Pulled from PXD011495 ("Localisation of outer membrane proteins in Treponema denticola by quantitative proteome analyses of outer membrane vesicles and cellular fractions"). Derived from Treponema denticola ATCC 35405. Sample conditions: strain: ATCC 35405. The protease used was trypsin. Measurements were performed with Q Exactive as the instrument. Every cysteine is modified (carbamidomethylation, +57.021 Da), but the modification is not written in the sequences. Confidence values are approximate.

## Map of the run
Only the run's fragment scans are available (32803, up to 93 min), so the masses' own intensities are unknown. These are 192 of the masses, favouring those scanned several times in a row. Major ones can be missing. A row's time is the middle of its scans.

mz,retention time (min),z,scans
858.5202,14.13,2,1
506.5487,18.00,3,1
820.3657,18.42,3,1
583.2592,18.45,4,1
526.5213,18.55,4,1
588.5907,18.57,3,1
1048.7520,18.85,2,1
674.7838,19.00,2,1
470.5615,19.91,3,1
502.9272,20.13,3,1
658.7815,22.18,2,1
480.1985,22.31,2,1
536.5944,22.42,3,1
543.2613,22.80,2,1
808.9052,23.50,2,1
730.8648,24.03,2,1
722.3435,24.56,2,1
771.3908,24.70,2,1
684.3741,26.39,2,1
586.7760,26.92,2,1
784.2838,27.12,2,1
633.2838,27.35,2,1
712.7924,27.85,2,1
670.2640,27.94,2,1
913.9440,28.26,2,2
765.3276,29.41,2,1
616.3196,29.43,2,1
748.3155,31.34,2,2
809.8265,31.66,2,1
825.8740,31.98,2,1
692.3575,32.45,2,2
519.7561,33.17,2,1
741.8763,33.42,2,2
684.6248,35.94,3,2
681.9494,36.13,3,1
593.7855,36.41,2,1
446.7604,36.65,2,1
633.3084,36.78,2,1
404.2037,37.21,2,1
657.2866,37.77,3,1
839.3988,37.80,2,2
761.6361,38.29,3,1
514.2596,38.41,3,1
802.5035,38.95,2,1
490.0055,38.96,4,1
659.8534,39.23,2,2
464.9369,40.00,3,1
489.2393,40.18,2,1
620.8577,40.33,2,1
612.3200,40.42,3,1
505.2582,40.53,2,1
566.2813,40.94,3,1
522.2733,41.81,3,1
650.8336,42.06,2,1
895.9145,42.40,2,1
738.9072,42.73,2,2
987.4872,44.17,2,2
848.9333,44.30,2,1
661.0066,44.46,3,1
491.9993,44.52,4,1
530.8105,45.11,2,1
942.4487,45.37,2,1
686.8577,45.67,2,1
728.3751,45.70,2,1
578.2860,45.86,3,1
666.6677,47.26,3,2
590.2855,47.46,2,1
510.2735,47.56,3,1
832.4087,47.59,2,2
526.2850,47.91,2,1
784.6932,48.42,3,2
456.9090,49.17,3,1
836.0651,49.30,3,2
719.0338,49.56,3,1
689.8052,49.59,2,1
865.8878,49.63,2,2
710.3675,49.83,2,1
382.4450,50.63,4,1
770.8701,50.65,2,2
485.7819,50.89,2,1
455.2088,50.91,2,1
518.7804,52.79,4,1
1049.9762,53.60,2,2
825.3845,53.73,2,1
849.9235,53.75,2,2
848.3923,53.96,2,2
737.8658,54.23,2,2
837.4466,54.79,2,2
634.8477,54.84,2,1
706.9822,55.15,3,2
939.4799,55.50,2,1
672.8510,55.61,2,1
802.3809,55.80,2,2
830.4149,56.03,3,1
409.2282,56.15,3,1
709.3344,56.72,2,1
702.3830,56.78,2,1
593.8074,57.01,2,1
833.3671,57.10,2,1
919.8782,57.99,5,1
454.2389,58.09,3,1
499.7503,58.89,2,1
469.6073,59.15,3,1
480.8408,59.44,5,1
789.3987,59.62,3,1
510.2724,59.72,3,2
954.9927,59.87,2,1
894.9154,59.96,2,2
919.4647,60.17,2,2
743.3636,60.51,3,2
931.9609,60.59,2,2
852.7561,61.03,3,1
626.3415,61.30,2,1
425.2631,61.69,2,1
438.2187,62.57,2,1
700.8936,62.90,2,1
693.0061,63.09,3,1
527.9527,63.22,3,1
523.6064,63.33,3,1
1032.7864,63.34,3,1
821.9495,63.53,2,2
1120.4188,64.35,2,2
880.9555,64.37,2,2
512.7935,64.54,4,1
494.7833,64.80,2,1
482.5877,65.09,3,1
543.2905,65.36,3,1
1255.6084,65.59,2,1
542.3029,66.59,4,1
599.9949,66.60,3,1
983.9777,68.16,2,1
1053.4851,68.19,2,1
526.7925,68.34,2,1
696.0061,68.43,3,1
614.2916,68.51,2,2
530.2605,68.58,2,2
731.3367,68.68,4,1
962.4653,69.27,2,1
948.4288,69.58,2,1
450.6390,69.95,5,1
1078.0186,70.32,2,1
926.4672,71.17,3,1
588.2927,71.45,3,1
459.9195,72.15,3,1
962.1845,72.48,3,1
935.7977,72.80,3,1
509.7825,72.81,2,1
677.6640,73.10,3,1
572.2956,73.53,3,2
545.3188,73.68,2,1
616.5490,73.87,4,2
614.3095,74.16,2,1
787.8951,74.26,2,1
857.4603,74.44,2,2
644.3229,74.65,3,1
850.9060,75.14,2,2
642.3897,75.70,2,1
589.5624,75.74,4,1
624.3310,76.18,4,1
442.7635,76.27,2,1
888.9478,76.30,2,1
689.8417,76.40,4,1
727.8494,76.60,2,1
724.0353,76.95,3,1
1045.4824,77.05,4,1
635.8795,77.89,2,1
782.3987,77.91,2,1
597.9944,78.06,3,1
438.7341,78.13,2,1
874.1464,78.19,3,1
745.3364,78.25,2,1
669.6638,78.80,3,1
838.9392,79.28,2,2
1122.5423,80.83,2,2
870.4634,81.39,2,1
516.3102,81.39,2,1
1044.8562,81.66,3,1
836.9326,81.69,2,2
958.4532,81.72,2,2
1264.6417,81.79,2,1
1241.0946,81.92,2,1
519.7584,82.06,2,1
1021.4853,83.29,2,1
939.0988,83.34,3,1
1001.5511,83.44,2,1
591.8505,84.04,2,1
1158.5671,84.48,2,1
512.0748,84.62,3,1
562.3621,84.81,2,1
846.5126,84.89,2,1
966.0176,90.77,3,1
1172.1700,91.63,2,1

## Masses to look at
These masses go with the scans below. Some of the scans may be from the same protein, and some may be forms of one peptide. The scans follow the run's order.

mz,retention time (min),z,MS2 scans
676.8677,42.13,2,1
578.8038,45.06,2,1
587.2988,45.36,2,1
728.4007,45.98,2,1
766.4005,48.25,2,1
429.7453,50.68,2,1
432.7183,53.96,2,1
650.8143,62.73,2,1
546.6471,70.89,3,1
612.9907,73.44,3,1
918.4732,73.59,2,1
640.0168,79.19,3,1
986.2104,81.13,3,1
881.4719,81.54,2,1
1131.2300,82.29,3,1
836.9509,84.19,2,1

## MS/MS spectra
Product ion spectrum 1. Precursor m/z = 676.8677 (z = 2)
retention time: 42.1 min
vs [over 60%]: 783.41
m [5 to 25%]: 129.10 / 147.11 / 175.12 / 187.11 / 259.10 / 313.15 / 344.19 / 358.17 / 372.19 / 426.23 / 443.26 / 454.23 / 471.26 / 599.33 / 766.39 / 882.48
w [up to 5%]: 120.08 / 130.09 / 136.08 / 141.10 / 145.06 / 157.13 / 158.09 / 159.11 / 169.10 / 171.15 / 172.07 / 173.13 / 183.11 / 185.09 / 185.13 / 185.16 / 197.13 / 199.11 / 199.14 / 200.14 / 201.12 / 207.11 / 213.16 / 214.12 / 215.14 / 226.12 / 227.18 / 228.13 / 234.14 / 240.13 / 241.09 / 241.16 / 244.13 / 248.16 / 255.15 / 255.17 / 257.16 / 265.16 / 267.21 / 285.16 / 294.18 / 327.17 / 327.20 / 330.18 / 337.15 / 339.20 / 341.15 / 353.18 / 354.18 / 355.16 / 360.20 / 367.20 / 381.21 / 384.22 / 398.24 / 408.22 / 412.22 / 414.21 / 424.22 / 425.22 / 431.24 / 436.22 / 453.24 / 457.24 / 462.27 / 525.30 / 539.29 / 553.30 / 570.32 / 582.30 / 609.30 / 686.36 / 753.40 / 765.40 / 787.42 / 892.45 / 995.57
Possible peptides:
1) VSGNLVPSPAAGQR (secure, 99%)
Source protein: Asparagine--tRNA ligase (asnS, Q73P19)
Peak labels:
int. SG 145.06
y1-NH3 158.09
a2 159.11
b2-H2O 169.10
int. GN 172.07
y1 175.12
int. PS 185.09
int. LV-CO 185.16
b2 187.11
int. VP 197.13
int. NL-CO 200.14
int. LV 213.16
b3-H2O 226.12
int. NL 228.13
int. PAA 240.13
int. SGN-H2O 241.09
b3 244.13
int. SGN 259.10
int. GNL 285.16
int. SPAA 327.17
int. NLV 327.20
a4 330.18
b4-NH3 341.15
int. PSPA 353.18
b4 358.17
y3 360.20
int. SGNL 372.19
int. VPSP 381.21
int. GNLV 384.22
y4-NH3 414.21
int. PSPAA 424.22
int. PAAGQ 425.22
y4 431.24
a5 443.26
b5-H2O 453.24
b5-NH3 454.23
b5 471.26
b6-NH3 553.30
b6 570.32
y6-NH3 582.30
y6 599.33
y7 686.36
y8-H2O 765.40
y8-NH3 766.39
y8 783.41
y9 882.48
y10 995.57

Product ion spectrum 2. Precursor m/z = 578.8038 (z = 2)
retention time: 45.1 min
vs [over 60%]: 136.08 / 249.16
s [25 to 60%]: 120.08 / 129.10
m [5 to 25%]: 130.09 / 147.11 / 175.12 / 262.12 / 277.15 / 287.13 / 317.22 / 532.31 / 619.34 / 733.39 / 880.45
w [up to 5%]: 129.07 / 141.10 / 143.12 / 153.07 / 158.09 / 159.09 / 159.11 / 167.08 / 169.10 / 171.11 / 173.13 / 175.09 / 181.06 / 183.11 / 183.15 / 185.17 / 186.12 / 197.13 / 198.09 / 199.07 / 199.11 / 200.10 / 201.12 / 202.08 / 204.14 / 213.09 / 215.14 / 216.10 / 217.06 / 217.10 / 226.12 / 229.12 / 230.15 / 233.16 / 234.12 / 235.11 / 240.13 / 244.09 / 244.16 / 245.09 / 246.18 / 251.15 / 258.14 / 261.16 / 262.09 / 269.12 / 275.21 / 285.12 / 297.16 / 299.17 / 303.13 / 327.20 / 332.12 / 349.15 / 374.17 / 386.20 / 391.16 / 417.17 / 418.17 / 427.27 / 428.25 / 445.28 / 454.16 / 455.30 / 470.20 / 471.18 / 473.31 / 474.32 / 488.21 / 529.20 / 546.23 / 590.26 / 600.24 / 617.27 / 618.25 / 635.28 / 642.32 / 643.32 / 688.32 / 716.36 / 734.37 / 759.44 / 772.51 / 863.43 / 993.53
Possible peptides:
1) YIFNSSQAVK (secure, 99%)
Source protein: Extracellular solute-binding lipoprotein, putative (TDE_1283, Q73N72)
Peak labels:
F immonium 120.08
y1-H2O 129.10
y1-NH3 130.09
Y immonium 136.08
int. AV-CO 143.12
y1 147.11
int. AV 171.11
int. SQ-H2O 198.09
int. QA 200.10
int. NS 202.08
int. SQ 216.10
int. IF-CO 233.16
int. FN-CO 234.12
y2 246.18
a2 249.16
y5-NH3 2+ 258.14
int. IF 261.16
int. FN 262.12
int. SQA-H2O 269.12
b2 277.15
int. SSQ-H2O 285.12
int. SQA 287.13
int. QAV 299.17
int. SSQ 303.13
y3 317.22
int. FNS 349.15
int. SSQA 374.17
int. SQAV 386.20
int. NSSQ 417.17
y4-H2O 427.27
y4-NH3 428.25
y4 445.28
y5 532.31
y6 619.34
y7-NH3 716.36
y7 733.39
y8-NH3 863.43
y8 880.45
y9 993.53

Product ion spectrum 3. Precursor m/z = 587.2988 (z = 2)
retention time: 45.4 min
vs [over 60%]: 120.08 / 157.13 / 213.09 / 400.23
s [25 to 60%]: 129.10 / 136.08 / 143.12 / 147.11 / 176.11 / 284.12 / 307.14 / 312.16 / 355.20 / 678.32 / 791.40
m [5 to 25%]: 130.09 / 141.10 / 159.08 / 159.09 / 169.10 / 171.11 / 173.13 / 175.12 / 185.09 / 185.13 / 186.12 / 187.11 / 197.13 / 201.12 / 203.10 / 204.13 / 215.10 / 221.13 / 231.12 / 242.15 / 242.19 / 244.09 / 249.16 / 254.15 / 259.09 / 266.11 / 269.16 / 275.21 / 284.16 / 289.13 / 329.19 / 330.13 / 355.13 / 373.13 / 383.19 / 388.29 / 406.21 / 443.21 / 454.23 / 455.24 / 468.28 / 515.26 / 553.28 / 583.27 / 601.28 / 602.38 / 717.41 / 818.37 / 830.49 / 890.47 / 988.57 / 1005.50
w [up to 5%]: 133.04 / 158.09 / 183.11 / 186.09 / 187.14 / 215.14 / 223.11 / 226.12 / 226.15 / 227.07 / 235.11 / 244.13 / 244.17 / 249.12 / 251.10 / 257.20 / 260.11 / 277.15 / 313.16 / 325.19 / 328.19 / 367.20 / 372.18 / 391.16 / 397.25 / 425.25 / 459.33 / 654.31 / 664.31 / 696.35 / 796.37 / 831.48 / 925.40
Possible peptides:
1) APDVIYDAPGR (secure, 99%)
Source protein: Extracellular solute-binding lipoprotein, putative (TDE_1283, Q73N72)
Peak labels:
Y immonium 136.08
a2 141.10
y1-NH3 158.09
b2 169.10
y1 175.12
int. APG 226.12
b3-H2O 266.11
b3 284.12
int. DVI 328.19
y3 329.19
a4 355.20
b4 383.19
y4 400.23
y5 515.26
y6 678.32
y7 791.40
y8 890.47
y9 1005.50

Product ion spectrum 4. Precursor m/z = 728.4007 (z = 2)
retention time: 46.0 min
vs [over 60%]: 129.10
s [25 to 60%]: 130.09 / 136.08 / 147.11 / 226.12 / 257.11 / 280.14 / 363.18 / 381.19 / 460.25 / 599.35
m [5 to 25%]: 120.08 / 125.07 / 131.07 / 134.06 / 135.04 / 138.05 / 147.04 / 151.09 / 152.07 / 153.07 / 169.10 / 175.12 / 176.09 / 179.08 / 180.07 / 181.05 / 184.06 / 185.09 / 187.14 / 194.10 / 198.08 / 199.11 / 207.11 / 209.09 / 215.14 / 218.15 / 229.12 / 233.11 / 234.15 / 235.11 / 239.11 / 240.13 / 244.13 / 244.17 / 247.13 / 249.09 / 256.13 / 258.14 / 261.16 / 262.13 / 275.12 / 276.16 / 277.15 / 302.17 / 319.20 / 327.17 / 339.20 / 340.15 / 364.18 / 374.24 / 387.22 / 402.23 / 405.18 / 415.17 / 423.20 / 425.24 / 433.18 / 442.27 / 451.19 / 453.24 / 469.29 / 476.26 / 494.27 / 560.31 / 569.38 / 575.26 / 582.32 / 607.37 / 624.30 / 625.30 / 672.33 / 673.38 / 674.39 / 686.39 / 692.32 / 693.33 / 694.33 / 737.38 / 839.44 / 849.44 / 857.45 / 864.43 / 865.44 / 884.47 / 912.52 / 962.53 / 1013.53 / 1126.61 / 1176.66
Possible peptides:
1) AAHTILYSPQLNK (secure, 99%)
Source protein: Extracellular solute-binding lipoprotein, putative (TDE_1283, Q73N72)
Peak labels:
b2-H2O 125.07
y1-H2O 129.10
y1-NH3 130.09
Y immonium 136.08
y1 147.11
y2-NH3 244.13
y2 261.16
b3-H2O 262.13
b3 280.14
int. PQL 339.20
b4-H2O 363.18
int. LYS 364.18
y3 374.24
b4 381.19
int. PQLN 453.24
b5-H2O 476.26
b5 494.27
y5-NH3 582.32
y5 599.35
y6 686.39
b8-H2O 839.44
y7 849.44
b8 857.45
y8 962.53
y10 1176.66

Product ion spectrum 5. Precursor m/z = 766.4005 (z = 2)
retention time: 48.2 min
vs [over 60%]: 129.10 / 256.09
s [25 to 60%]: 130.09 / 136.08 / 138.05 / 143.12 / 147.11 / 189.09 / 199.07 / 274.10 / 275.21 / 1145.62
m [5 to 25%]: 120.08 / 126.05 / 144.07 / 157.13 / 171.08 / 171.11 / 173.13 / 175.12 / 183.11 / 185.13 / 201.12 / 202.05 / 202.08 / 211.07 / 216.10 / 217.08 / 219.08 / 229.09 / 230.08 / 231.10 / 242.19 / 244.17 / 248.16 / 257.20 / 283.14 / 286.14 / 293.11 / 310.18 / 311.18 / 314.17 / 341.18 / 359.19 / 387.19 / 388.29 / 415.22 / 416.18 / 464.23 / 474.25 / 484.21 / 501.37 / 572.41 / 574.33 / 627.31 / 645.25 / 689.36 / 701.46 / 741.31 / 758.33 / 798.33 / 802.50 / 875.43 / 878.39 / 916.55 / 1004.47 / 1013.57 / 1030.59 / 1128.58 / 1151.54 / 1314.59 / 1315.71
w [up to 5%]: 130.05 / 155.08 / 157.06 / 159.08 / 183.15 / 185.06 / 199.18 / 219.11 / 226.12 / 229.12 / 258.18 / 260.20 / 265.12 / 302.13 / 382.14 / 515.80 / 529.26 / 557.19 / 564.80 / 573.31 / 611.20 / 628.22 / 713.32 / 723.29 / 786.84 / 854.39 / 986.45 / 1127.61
Possible peptides:
1) DTGLDNNTEALLKK (secure, 99%)
Source protein: Asparagine--tRNA ligase (asnS, Q73P19)
Peak labels:
y1-H2O 129.10
y1-NH3 130.09
int. GL-CO 143.12
y1 147.11
int. AL-CO 157.13
int. TG 159.08
int. GL 171.11
int. AL 185.13
a2 189.09
b2-H2O 199.07
int. LD-CO 201.12
int. DN-CO 202.08
int. NT 216.10
b2 217.08
int. NN 229.09
int. LD 229.12
int. DN 230.08
int. TE 231.10
int. LK 242.19
b3-H2O 256.09
y2-H2O 257.20
y2-NH3 258.18
b3 274.10
y2 275.21
int. GLD 286.14
int. TEA 302.13
int. EAL 314.17
a4 359.19
b4 387.19
y3 388.29
int. TEAL 415.22
int. NTEA 416.18
b5-H2O 484.21
y4 501.37
y9 2+ 515.80
y10-NH3 2+ 564.80
y5 572.41
y10 2+ 573.31
y6 701.46
y7 802.50
y8 916.55
y9-NH3 1013.57
y9 1030.59
y10-H2O 1127.61
y10-NH3 1128.58
y10 1145.62
y12 1315.71

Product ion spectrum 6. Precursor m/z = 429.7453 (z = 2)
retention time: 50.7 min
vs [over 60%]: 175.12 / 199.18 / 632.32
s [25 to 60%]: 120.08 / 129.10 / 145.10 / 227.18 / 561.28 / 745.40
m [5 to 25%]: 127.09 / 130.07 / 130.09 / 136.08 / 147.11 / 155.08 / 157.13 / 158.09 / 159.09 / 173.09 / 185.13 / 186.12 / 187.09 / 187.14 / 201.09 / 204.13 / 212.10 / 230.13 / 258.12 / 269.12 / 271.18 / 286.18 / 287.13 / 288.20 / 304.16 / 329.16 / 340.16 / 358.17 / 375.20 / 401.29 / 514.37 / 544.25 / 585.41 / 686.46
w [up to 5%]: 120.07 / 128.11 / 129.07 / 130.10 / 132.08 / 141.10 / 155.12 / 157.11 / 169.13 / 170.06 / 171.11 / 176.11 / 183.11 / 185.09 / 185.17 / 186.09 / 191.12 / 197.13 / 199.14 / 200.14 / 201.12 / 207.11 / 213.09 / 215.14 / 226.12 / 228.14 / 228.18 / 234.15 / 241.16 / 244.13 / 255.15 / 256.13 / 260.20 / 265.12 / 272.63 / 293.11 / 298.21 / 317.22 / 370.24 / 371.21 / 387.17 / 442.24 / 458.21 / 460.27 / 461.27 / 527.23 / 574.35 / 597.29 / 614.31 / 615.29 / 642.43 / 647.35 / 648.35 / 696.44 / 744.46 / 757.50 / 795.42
Possible peptides:
1) ILAWAER (secure, 99%)
Source protein: Extracellular solute-binding lipoprotein, putative (TDE_1283, Q73N72)
Peak labels:
y1-H2O 157.11
int. LA-CO 157.13
y1-NH3 158.09
W immonium 159.09
int. AE-CO 173.09
y1 175.12
int. LA 185.13
a2 199.18
int. AE 201.09
b2 227.18
int. AW-CO 230.13
int. AW 258.12
y4-NH3 2+ 272.63
y2-NH3 287.13
b3 298.21
y2 304.16
int. AWA 329.16
y3-NH3 358.17
int. LAW 371.21
y3 375.20
int. WAE 387.17
int. LAWA 442.24
int. AWAE 458.21
y4-NH3 544.25
y4 561.28
y5-H2O 614.31
y5-NH3 615.29
y5 632.32
y6 745.40

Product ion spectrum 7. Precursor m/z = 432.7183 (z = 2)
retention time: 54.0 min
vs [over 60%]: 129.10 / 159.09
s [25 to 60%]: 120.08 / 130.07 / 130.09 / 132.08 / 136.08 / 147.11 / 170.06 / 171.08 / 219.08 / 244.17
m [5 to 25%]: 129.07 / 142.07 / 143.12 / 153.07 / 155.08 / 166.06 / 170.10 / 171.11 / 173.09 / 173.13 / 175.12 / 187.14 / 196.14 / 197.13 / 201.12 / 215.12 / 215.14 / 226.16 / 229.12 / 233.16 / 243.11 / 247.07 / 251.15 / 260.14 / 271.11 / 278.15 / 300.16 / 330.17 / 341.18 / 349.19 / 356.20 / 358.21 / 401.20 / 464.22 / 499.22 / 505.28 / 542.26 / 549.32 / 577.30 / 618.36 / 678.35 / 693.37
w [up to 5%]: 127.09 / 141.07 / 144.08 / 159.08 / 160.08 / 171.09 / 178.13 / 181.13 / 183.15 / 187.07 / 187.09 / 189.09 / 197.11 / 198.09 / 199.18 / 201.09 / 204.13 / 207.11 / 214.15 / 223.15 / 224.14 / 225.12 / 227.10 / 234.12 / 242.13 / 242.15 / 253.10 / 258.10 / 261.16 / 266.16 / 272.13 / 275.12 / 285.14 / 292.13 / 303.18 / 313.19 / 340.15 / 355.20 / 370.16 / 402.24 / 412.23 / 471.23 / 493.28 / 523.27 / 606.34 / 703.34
Possible peptides:
1) WTIDAMK (secure, 99%)
Source protein: Extracellular solute-binding lipoprotein, putative (TDE_1283, Q73N72)
Peak labels:
y1-H2O 129.10
y1-NH3 130.09
y1 147.11
W immonium 159.09
a2 260.14
y2 278.15
int. IDA 300.16
int. TID 330.17
y3 349.19
int. TIDA 401.20
y4 464.22
y5 577.30
y6 678.35

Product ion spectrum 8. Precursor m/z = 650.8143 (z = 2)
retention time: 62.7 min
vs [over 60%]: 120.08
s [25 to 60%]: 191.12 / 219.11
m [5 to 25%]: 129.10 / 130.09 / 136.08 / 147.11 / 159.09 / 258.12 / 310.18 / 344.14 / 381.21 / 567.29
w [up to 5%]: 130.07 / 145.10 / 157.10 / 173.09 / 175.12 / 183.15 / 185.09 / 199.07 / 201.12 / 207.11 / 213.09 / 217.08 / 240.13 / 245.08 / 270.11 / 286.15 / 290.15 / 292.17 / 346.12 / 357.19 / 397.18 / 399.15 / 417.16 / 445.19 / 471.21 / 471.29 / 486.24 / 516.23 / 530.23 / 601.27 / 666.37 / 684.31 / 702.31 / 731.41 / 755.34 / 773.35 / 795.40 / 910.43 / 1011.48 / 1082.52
Possible peptides:
1) FAATDEVWAYK (secure, 99%)
Source protein: Extracellular solute-binding lipoprotein, putative (TDE_1283, Q73N72)
Peak labels:
F immonium 120.08
y1-H2O 129.10
y1-NH3 130.09
Y immonium 136.08
int. AT-CO 145.10
y1 147.11
W immonium 159.09
int. AT 173.09
a2 191.12
int. TD-H2O 199.07
int. TD 217.08
b2 219.11
int. DE 245.08
int. WA 258.12
int. VW 286.15
b3 290.15
y2-H2O 292.17
y2 310.18
int. DEV 344.14
int. TDE 346.12
int. VWA 357.19
y3 381.21
int. TDEV 445.19
int. EVWA 486.24
int. DEVW 530.23
y4 567.29
y5 666.37
y6 795.40
y7 910.43
y8 1011.48
y9 1082.52

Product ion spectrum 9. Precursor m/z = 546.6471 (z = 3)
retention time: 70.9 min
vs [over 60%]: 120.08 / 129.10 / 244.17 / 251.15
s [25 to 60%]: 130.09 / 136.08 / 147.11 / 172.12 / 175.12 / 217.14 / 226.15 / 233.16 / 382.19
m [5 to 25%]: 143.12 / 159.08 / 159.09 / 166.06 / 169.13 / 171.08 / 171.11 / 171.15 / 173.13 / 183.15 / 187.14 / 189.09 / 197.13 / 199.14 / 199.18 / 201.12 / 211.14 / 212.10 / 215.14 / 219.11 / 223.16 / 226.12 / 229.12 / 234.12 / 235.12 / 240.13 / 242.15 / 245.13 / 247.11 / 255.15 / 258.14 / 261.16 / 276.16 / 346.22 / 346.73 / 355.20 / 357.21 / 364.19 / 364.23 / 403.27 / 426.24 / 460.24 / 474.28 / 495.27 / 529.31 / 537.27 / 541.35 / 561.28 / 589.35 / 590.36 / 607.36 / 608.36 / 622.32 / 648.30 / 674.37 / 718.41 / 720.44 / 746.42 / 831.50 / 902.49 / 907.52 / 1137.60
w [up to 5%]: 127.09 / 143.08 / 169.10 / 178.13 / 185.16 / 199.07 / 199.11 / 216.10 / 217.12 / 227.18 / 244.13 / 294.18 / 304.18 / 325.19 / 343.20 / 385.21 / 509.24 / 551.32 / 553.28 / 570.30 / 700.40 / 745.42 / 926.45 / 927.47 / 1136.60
Possible peptides:
1) MIHLIKDILTSEPK (secure, 99%)
Source protein: Asparagine--tRNA ligase (asnS, Q73P19)
Peak labels:
y1-H2O 129.10
y1-NH3 130.09
y1 147.11
a2 217.14
y2-H2O 226.15
y2 244.17
b2 245.13
y3-H2O 355.20
int. IKD 357.21
b3-H2O 364.19
int. IHL 364.23
b3 382.19
b7 2+ 426.24
y4 460.24
b8-NH3 2+ 474.28
b4 495.27
y5 561.28
b5 608.36
y6 674.37
y13-NH3 2+ 745.42
b13 2+ 746.42
y8 902.49

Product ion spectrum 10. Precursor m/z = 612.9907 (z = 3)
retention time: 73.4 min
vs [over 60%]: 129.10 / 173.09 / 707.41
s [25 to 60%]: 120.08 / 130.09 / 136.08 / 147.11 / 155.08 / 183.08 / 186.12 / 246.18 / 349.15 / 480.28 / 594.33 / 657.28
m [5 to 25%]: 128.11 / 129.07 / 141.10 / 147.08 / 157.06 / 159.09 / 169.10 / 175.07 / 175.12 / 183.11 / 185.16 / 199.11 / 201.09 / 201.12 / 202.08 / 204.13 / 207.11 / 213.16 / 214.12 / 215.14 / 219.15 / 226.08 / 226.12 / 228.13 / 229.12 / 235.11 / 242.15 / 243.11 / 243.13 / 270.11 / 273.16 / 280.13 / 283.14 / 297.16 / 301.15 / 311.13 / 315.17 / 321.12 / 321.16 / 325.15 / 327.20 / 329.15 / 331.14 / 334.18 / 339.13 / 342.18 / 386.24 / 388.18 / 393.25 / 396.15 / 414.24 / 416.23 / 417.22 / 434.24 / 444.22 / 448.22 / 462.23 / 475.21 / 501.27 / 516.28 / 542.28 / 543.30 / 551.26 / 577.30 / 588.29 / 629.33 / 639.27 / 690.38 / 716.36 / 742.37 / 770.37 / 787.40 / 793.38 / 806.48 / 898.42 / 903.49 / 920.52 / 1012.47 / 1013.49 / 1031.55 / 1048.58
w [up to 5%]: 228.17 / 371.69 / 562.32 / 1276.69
Possible peptides:
1) EASSGKDIQNVLNSFVK isolated at M+1 (secure, 99%)
Source protein: Extracellular solute-binding lipoprotein, putative (TDE_1283, Q73N72)
Peak labels:
F immonium 120.08
y1-H2O 129.10
y1-NH3 130.09
int. SS-CO 147.08
y1 147.11
int. SS-H2O 157.06
a2 173.09
int. SS 175.07
b2-H2O 183.08
int. VL-CO 185.16
int. GK 186.12
b2 201.09
int. DI-CO 201.12
int. NS 202.08
int. SF-CO 207.11
int. VL 213.16
int. NV 214.12
int. LN 228.13
y2-H2O 228.17
int. DI 229.12
int. SF 235.11
int. IQ 242.15
int. QN 243.11
y2 246.18
b3-H2O 270.11
int. SGK 273.16
int. LNS-H2O 297.16
int. GKD 301.15
int. LNS 315.17
int. NVL 327.20
b7-H2O 2+ 329.15
int. NSF-H2O 331.14
int. SFV 334.18
int. QNV 342.18
int. NSF 349.15
int. SGKD 388.18
y3 393.25
int. GKDI 414.24
int. NSFV 448.22
int. LNSF 462.23
y4 480.28
y9-NH3 2+ 516.28
y5-NH3 577.30
y5 594.33
b7-H2O 657.28
y6-NH3 690.38
y6 707.41
b8-H2O 770.37
y7 806.48
b9-H2O 898.42
y8-NH3 903.49
y8 920.52
b10-H2O 1012.47
y9-NH3 1031.55
y9 1048.58
y11 1276.69

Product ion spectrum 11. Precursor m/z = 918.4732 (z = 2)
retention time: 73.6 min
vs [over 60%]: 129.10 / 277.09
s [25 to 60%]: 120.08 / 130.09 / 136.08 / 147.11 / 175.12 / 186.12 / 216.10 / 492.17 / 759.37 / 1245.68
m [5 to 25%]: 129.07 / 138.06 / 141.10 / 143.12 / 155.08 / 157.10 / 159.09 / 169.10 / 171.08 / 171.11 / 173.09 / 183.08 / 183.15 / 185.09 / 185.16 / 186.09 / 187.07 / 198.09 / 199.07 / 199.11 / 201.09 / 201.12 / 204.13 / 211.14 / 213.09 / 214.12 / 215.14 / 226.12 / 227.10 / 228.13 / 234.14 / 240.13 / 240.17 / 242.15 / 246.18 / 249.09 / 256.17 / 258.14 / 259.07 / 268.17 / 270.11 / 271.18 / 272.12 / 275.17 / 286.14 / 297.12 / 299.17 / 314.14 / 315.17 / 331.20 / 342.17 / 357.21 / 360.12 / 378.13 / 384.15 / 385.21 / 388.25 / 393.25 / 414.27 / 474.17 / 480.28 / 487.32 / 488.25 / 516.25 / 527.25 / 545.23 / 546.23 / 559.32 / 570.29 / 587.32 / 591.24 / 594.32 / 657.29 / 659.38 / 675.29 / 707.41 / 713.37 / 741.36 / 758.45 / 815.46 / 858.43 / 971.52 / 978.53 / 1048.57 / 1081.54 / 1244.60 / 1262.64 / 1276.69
Possible peptides:
1) EASSGKDIQNVLNSFVK (probable, 90%)
Source protein: Extracellular solute-binding lipoprotein, putative (TDE_1283, Q73N72)
Peak labels:
F immonium 120.08
y1-H2O 129.10
y1-NH3 130.09
y1 147.11
a2 173.09
b2-H2O 183.08
b2 201.09
y2 246.18
b3-H2O 270.11
y3 393.25
y4 480.28
y5 594.32
b7-H2O 657.29
b7 675.29
y6 707.41
y9 1048.57
y11 1276.69
Further peaks fit a co-eluting peptide: M(ox)ETNVPGIYGVGDVIQK [z=2] - y2 275.17, b2 277.09, b3 378.13, y3 388.25, y4 487.32, b5 591.24, y8 815.46, y12 1245.68

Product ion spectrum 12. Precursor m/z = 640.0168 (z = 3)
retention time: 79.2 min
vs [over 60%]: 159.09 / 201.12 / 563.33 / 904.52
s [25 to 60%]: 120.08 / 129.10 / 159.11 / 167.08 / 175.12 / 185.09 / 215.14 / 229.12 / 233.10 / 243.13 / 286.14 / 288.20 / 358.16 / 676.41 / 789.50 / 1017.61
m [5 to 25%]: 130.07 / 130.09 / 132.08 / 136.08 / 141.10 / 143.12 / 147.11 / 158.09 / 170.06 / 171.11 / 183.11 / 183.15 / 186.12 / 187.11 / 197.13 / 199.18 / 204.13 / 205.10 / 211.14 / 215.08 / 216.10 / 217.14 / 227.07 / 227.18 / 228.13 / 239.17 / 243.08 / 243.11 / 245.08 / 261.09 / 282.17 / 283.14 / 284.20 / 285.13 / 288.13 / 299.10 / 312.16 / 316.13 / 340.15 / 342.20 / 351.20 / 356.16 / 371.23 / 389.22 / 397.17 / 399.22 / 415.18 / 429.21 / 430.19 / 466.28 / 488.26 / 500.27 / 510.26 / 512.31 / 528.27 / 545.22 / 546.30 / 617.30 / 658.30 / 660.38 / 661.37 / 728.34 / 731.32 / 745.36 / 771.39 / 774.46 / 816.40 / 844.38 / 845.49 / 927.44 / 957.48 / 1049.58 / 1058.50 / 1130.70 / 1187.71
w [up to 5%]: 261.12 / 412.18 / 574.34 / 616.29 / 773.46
Possible peptides:
1) EMLEDLGLIDLLPYKR (secure, 99%)
Source protein: Extracellular solute-binding lipoprotein, putative (TDE_1283, Q73N72)
Peak labels:
Y immonium 136.08
y1-NH3 158.09
y1 175.12
a2 233.10
b2-H2O 243.08
b2 261.09
y4 2+ 282.17
int. LGL 284.20
int. DLG 286.14
int. LED-H2O 340.15
int. LID 342.20
b3-H2O 356.16
int. LED 358.16
int. PYK 389.22
int. DLGL 399.22
int. EDLG 415.18
y3 466.28
y4-NH3 546.30
y4 563.33
y5 676.41
y6 789.50
y7 904.52
y8 1017.61
y9 1130.70
y10 1187.71
Further peaks fit a co-eluting peptide: SVDGKEDLIWELLNQAQEHFGK [z=4] - y1 147.11, b2 187.11, y2 204.13, y3 351.20, y4 488.26, b6 616.29, y5 617.30, b7 731.32, y6 745.36, y7 816.40, y9 1058.50

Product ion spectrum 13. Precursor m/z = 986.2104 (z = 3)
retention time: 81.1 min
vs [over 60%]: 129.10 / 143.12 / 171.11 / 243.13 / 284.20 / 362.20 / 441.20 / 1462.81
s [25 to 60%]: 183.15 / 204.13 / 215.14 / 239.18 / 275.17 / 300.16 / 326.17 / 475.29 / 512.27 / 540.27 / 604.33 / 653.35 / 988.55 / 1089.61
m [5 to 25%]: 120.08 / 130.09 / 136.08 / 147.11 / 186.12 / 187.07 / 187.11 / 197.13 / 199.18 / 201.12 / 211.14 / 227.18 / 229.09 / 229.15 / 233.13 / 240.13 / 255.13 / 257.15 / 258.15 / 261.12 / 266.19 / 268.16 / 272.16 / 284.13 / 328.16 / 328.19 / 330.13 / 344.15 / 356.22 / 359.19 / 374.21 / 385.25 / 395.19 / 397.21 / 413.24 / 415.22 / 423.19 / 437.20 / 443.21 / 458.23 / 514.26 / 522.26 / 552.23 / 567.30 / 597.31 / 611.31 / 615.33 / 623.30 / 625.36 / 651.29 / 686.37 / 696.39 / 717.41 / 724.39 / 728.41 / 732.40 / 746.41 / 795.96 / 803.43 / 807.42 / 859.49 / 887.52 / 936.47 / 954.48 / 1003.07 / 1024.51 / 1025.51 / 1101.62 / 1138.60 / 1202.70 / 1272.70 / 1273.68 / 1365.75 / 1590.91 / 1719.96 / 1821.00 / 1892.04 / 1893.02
Possible peptides:
1) GLLEPLDDVLATEKPYITTGLLEISAGK (secure, 99%)
Source protein: Extracellular solute-binding lipoprotein, putative (TDE_1283, Q73N72)
Peak labels:
y1-H2O 129.10
y1-NH3 130.09
Y immonium 136.08
a2 143.12
y1 147.11
b2 171.11
int. PL-CO 183.15
y2-H2O 186.12
y2-NH3 187.11
int. IT-H2O 197.13
int. LL-CO 199.18
int. IS 201.12
y2 204.13
int. PL 211.14
int. IT 215.14
int. LL 227.18
int. PY-CO 233.13
int. LE 243.13
y3-NH3 258.15
int. PY 261.12
b3-H2O 266.19
int. TGL 272.16
y3 275.17
b3 284.20
int. PLD 326.17
int. DVL 328.19
int. DDV 330.13
int. LDD 344.15
int. LLE 356.22
int. TEK 359.19
y4 362.20
int. PYI 374.21
a4 385.25
b4 413.24
int. LATE 415.22
int. PLDD 441.20
int. LDDV 443.21
y5 475.29
int. PLDDV 540.27
y6 604.33
int. PLDDVL 653.35
y7 717.41
y15 2+ 795.96
y9 887.52
y19 2+ 1003.07
y11 1089.61
y12 1202.70
y24 2+ 1272.70
y13 1365.75
y14 1462.81
y15 1590.91
y16 1719.96
y17 1821.00
y18 1892.04

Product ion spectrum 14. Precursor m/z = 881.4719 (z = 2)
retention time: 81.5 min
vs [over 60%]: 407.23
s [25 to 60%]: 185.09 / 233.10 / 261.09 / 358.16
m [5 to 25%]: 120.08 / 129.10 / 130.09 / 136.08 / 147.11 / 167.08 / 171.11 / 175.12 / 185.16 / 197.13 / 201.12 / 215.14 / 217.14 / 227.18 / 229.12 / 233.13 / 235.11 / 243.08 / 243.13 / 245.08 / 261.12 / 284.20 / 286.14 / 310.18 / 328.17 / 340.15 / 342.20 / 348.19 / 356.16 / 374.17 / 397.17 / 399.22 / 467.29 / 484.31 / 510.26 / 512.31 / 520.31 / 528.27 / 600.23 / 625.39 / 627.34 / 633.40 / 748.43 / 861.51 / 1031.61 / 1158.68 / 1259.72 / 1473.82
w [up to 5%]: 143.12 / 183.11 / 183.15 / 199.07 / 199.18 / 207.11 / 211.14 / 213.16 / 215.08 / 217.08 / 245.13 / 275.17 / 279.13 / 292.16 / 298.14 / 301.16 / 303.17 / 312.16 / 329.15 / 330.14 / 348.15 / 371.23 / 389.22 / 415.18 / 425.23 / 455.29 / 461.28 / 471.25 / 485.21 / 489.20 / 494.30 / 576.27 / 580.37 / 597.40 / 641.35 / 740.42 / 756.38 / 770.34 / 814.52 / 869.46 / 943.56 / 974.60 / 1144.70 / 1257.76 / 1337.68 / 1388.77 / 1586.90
Against scan 12, this peptide measures about 156.10 Da lighter. Recurring here: that scan's b2. Shifted by that mass: that scan's y3 to 310.18 (y2 here), y4 to 407.23 (y3 here), y5 to 520.31 (y4 here), y6 to 633.40 (y5 here), y7 to 748.43 (y6 here).
Possible peptides:
1) EMLEDLGLIDLLPYK (secure, 99%)
Source protein: Extracellular solute-binding lipoprotein, putative (TDE_1283, Q73N72)
Peak labels:
y1-H2O 129.10
y1-NH3 130.09
Y immonium 136.08
int. LG-CO 143.12
y1 147.11
int. LG 171.11
int. LP-CO 183.15
int. LI-CO 199.18
int. DL-CO 201.12
int. LP 211.14
int. LE-CO 215.14
int. ED-CO 217.08
int. ML-CO 217.14
int. LI 227.18
int. DL 229.12
a2 233.10
int. PY-CO 233.13
b2-H2O 243.08
int. LE 243.13
int. ED 245.08
int. ML 245.13
b2 261.09
int. PY 261.12
int. LGL 284.20
int. DLG 286.14
y2-H2O 292.16
y2 310.18
int. LED-H2O 340.15
int. LID 342.20
b3-H2O 356.16
int. LED 358.16
b3 374.17
y3-H2O 389.22
int. DLGL 399.22
y3 407.23
int. EDLG 415.18
int. LIDL 455.29
b4-H2O 485.21
int. MLED 489.20
y4 520.31
b5-H2O 600.23
y5 633.40
y6 748.43
b7-H2O 770.34
y7 861.51
y8 974.60
y9 1031.61
y10 1144.70
y11 1259.72
y12 1388.77

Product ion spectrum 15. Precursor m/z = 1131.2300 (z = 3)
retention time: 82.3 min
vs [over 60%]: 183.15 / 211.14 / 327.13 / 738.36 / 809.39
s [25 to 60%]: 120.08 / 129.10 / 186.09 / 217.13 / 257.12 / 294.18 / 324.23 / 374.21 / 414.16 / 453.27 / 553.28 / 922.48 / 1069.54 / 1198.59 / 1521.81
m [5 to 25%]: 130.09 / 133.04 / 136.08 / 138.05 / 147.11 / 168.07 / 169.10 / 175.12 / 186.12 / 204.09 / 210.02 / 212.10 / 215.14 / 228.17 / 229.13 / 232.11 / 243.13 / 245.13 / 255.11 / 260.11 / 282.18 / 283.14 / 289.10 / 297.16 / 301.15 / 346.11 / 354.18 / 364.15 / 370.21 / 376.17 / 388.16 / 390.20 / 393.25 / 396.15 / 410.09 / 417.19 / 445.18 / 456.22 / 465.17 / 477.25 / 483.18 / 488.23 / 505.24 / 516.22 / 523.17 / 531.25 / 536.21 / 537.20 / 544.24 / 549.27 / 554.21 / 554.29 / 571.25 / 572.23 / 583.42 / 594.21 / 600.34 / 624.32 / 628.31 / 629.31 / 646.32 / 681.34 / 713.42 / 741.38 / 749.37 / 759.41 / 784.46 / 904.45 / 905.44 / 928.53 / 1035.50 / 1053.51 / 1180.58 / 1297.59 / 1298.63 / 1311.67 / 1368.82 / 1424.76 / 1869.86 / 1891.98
Possible peptides:
1) GKDFTPIYMPFPNDSSAPLLEFLAGGACVFK isolated at M+2 (probable, 95%)
Source protein: Extracellular solute-binding lipoprotein, putative (TDE_1283, Q73N72)
Peak labels:
F immonium 120.08
y1-H2O 129.10
y1-NH3 130.09
C(cam) immonium 133.04
Y immonium 136.08
y1 147.11
b2-NH3 169.10
int. PI-CO 183.15
int. AGG 186.09
b2 186.12
int. PI 211.14
int. PN 212.10
int. LE-CO 215.14
int. PF-CO 217.13
int. CV-CO 232.11
int. LE 243.13
int. PF 245.13
int. AGGA 257.12
int. CV 260.11
int. APL 282.18
b3-H2O 283.14
int. GAC 289.10
y2 294.18
b3 301.15
int. PLL 324.23
int. PND 327.13
int. DFT 364.15
int. PIY 374.21
int. MPF 376.17
int. GACV 388.16
int. LEF 390.20
y3 393.25
int. PNDS 414.16
int. PLLE 453.27
int. PFPN 456.22
int. PIYM 505.24
b5-H2O 531.25
b5 549.27
y4 553.28
int. PFPND 571.25
int. PNDSSA 572.23
int. PLLEF 600.34
y5 624.32
b6-H2O 628.31
b6-H2O M+1 629.31
b6 646.32
y6 681.34
int. PLLEFL 713.42
y7 738.36
int. PIYMPF 749.37
b7 759.41
y8 809.39
b8-H2O 904.45
b8-NH3 905.44
b9-H2O 1035.50
b9 1053.51
y10 1069.54
y11-H2O 1180.58
y11 1198.59
y12 1311.67
y13 1424.76
y14 1521.81

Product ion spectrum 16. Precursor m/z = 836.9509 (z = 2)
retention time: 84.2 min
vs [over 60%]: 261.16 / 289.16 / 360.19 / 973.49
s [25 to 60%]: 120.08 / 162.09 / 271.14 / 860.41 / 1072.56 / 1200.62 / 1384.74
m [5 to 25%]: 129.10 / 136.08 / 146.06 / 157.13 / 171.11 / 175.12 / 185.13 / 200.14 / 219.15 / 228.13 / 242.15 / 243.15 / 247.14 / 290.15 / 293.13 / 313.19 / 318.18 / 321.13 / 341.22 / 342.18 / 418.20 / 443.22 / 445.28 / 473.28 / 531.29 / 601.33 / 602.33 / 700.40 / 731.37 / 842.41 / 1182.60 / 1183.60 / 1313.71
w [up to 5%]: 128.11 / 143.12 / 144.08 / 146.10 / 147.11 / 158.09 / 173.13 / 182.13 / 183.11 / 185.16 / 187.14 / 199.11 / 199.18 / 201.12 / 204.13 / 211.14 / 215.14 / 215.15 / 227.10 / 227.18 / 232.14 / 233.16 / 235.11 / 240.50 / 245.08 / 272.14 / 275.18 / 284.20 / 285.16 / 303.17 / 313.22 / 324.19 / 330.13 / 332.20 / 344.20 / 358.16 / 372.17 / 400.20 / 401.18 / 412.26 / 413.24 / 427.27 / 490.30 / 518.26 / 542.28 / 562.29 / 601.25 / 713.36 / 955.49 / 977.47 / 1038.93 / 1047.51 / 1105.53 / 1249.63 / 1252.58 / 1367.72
Possible peptides: no reliable match

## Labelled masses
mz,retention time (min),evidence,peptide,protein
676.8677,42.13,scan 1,VSGNLVPSPAAGQR,asnS
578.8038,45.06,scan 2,YIFNSSQAVK,"Extracellular solute-binding lipoprotein, putative (Q73N72)"
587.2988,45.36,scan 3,APDVIYDAPGR,"Extracellular solute-binding lipoprotein, putative (Q73N72)"
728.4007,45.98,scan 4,AAHTILYSPQLNK,"Extracellular solute-binding lipoprotein, putative (Q73N72)"
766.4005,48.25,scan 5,DTGLDNNTEALLKK,asnS
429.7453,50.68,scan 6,ILAWAER,"Extracellular solute-binding lipoprotein, putative (Q73N72)"
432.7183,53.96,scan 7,WTIDAMK,"Extracellular solute-binding lipoprotein, putative (Q73N72)"
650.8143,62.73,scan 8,FAATDEVWAYK,"Extracellular solute-binding lipoprotein, putative (Q73N72)"
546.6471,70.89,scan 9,MIHLIKDILTSEPK,asnS
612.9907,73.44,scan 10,EASSGKDIQNVLNSFVK isolated at M+1,"Extracellular solute-binding lipoprotein, putative (Q73N72)"
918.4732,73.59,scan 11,EASSGKDIQNVLNSFVK,"Extracellular solute-binding lipoprotein, putative (Q73N72)"
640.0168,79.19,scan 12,EMLEDLGLIDLLPYKR,"Extracellular solute-binding lipoprotein, putative (Q73N72)"
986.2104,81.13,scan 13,GLLEPLDDVLATEKPYITTGLLEISAGK,"Extracellular solute-binding lipoprotein, putative (Q73N72)"
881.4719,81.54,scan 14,EMLEDLGLIDLLPYK,"Extracellular solute-binding lipoprotein, putative (Q73N72)"
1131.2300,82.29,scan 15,GKDFTPIYMPFPNDSSAPLLEFLAGGACVFK isolated at M+2,"Extracellular solute-binding lipoprotein, putative (Q73N72)"
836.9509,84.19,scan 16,unassigned,-

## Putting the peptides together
- Scans 1, 5 and 9: 3 peptides of Asparagine--tRNA ligase (asnS, Q73P19). These scans cover residues 1-14, 54-67 and 76-89 of its 473 residues.
- Scans 2, 3, 4, 6, 7, 8, 10, 11, 12, 13, 14 and 15: 11 peptides of Extracellular solute-binding lipoprotein, putative (TDE_1283, Q73N72). These scans cover residues 92-137, 158-173, 235-244, 248-254, 278-290, 300-330, 346-356 and 412-428 of its 436 residues.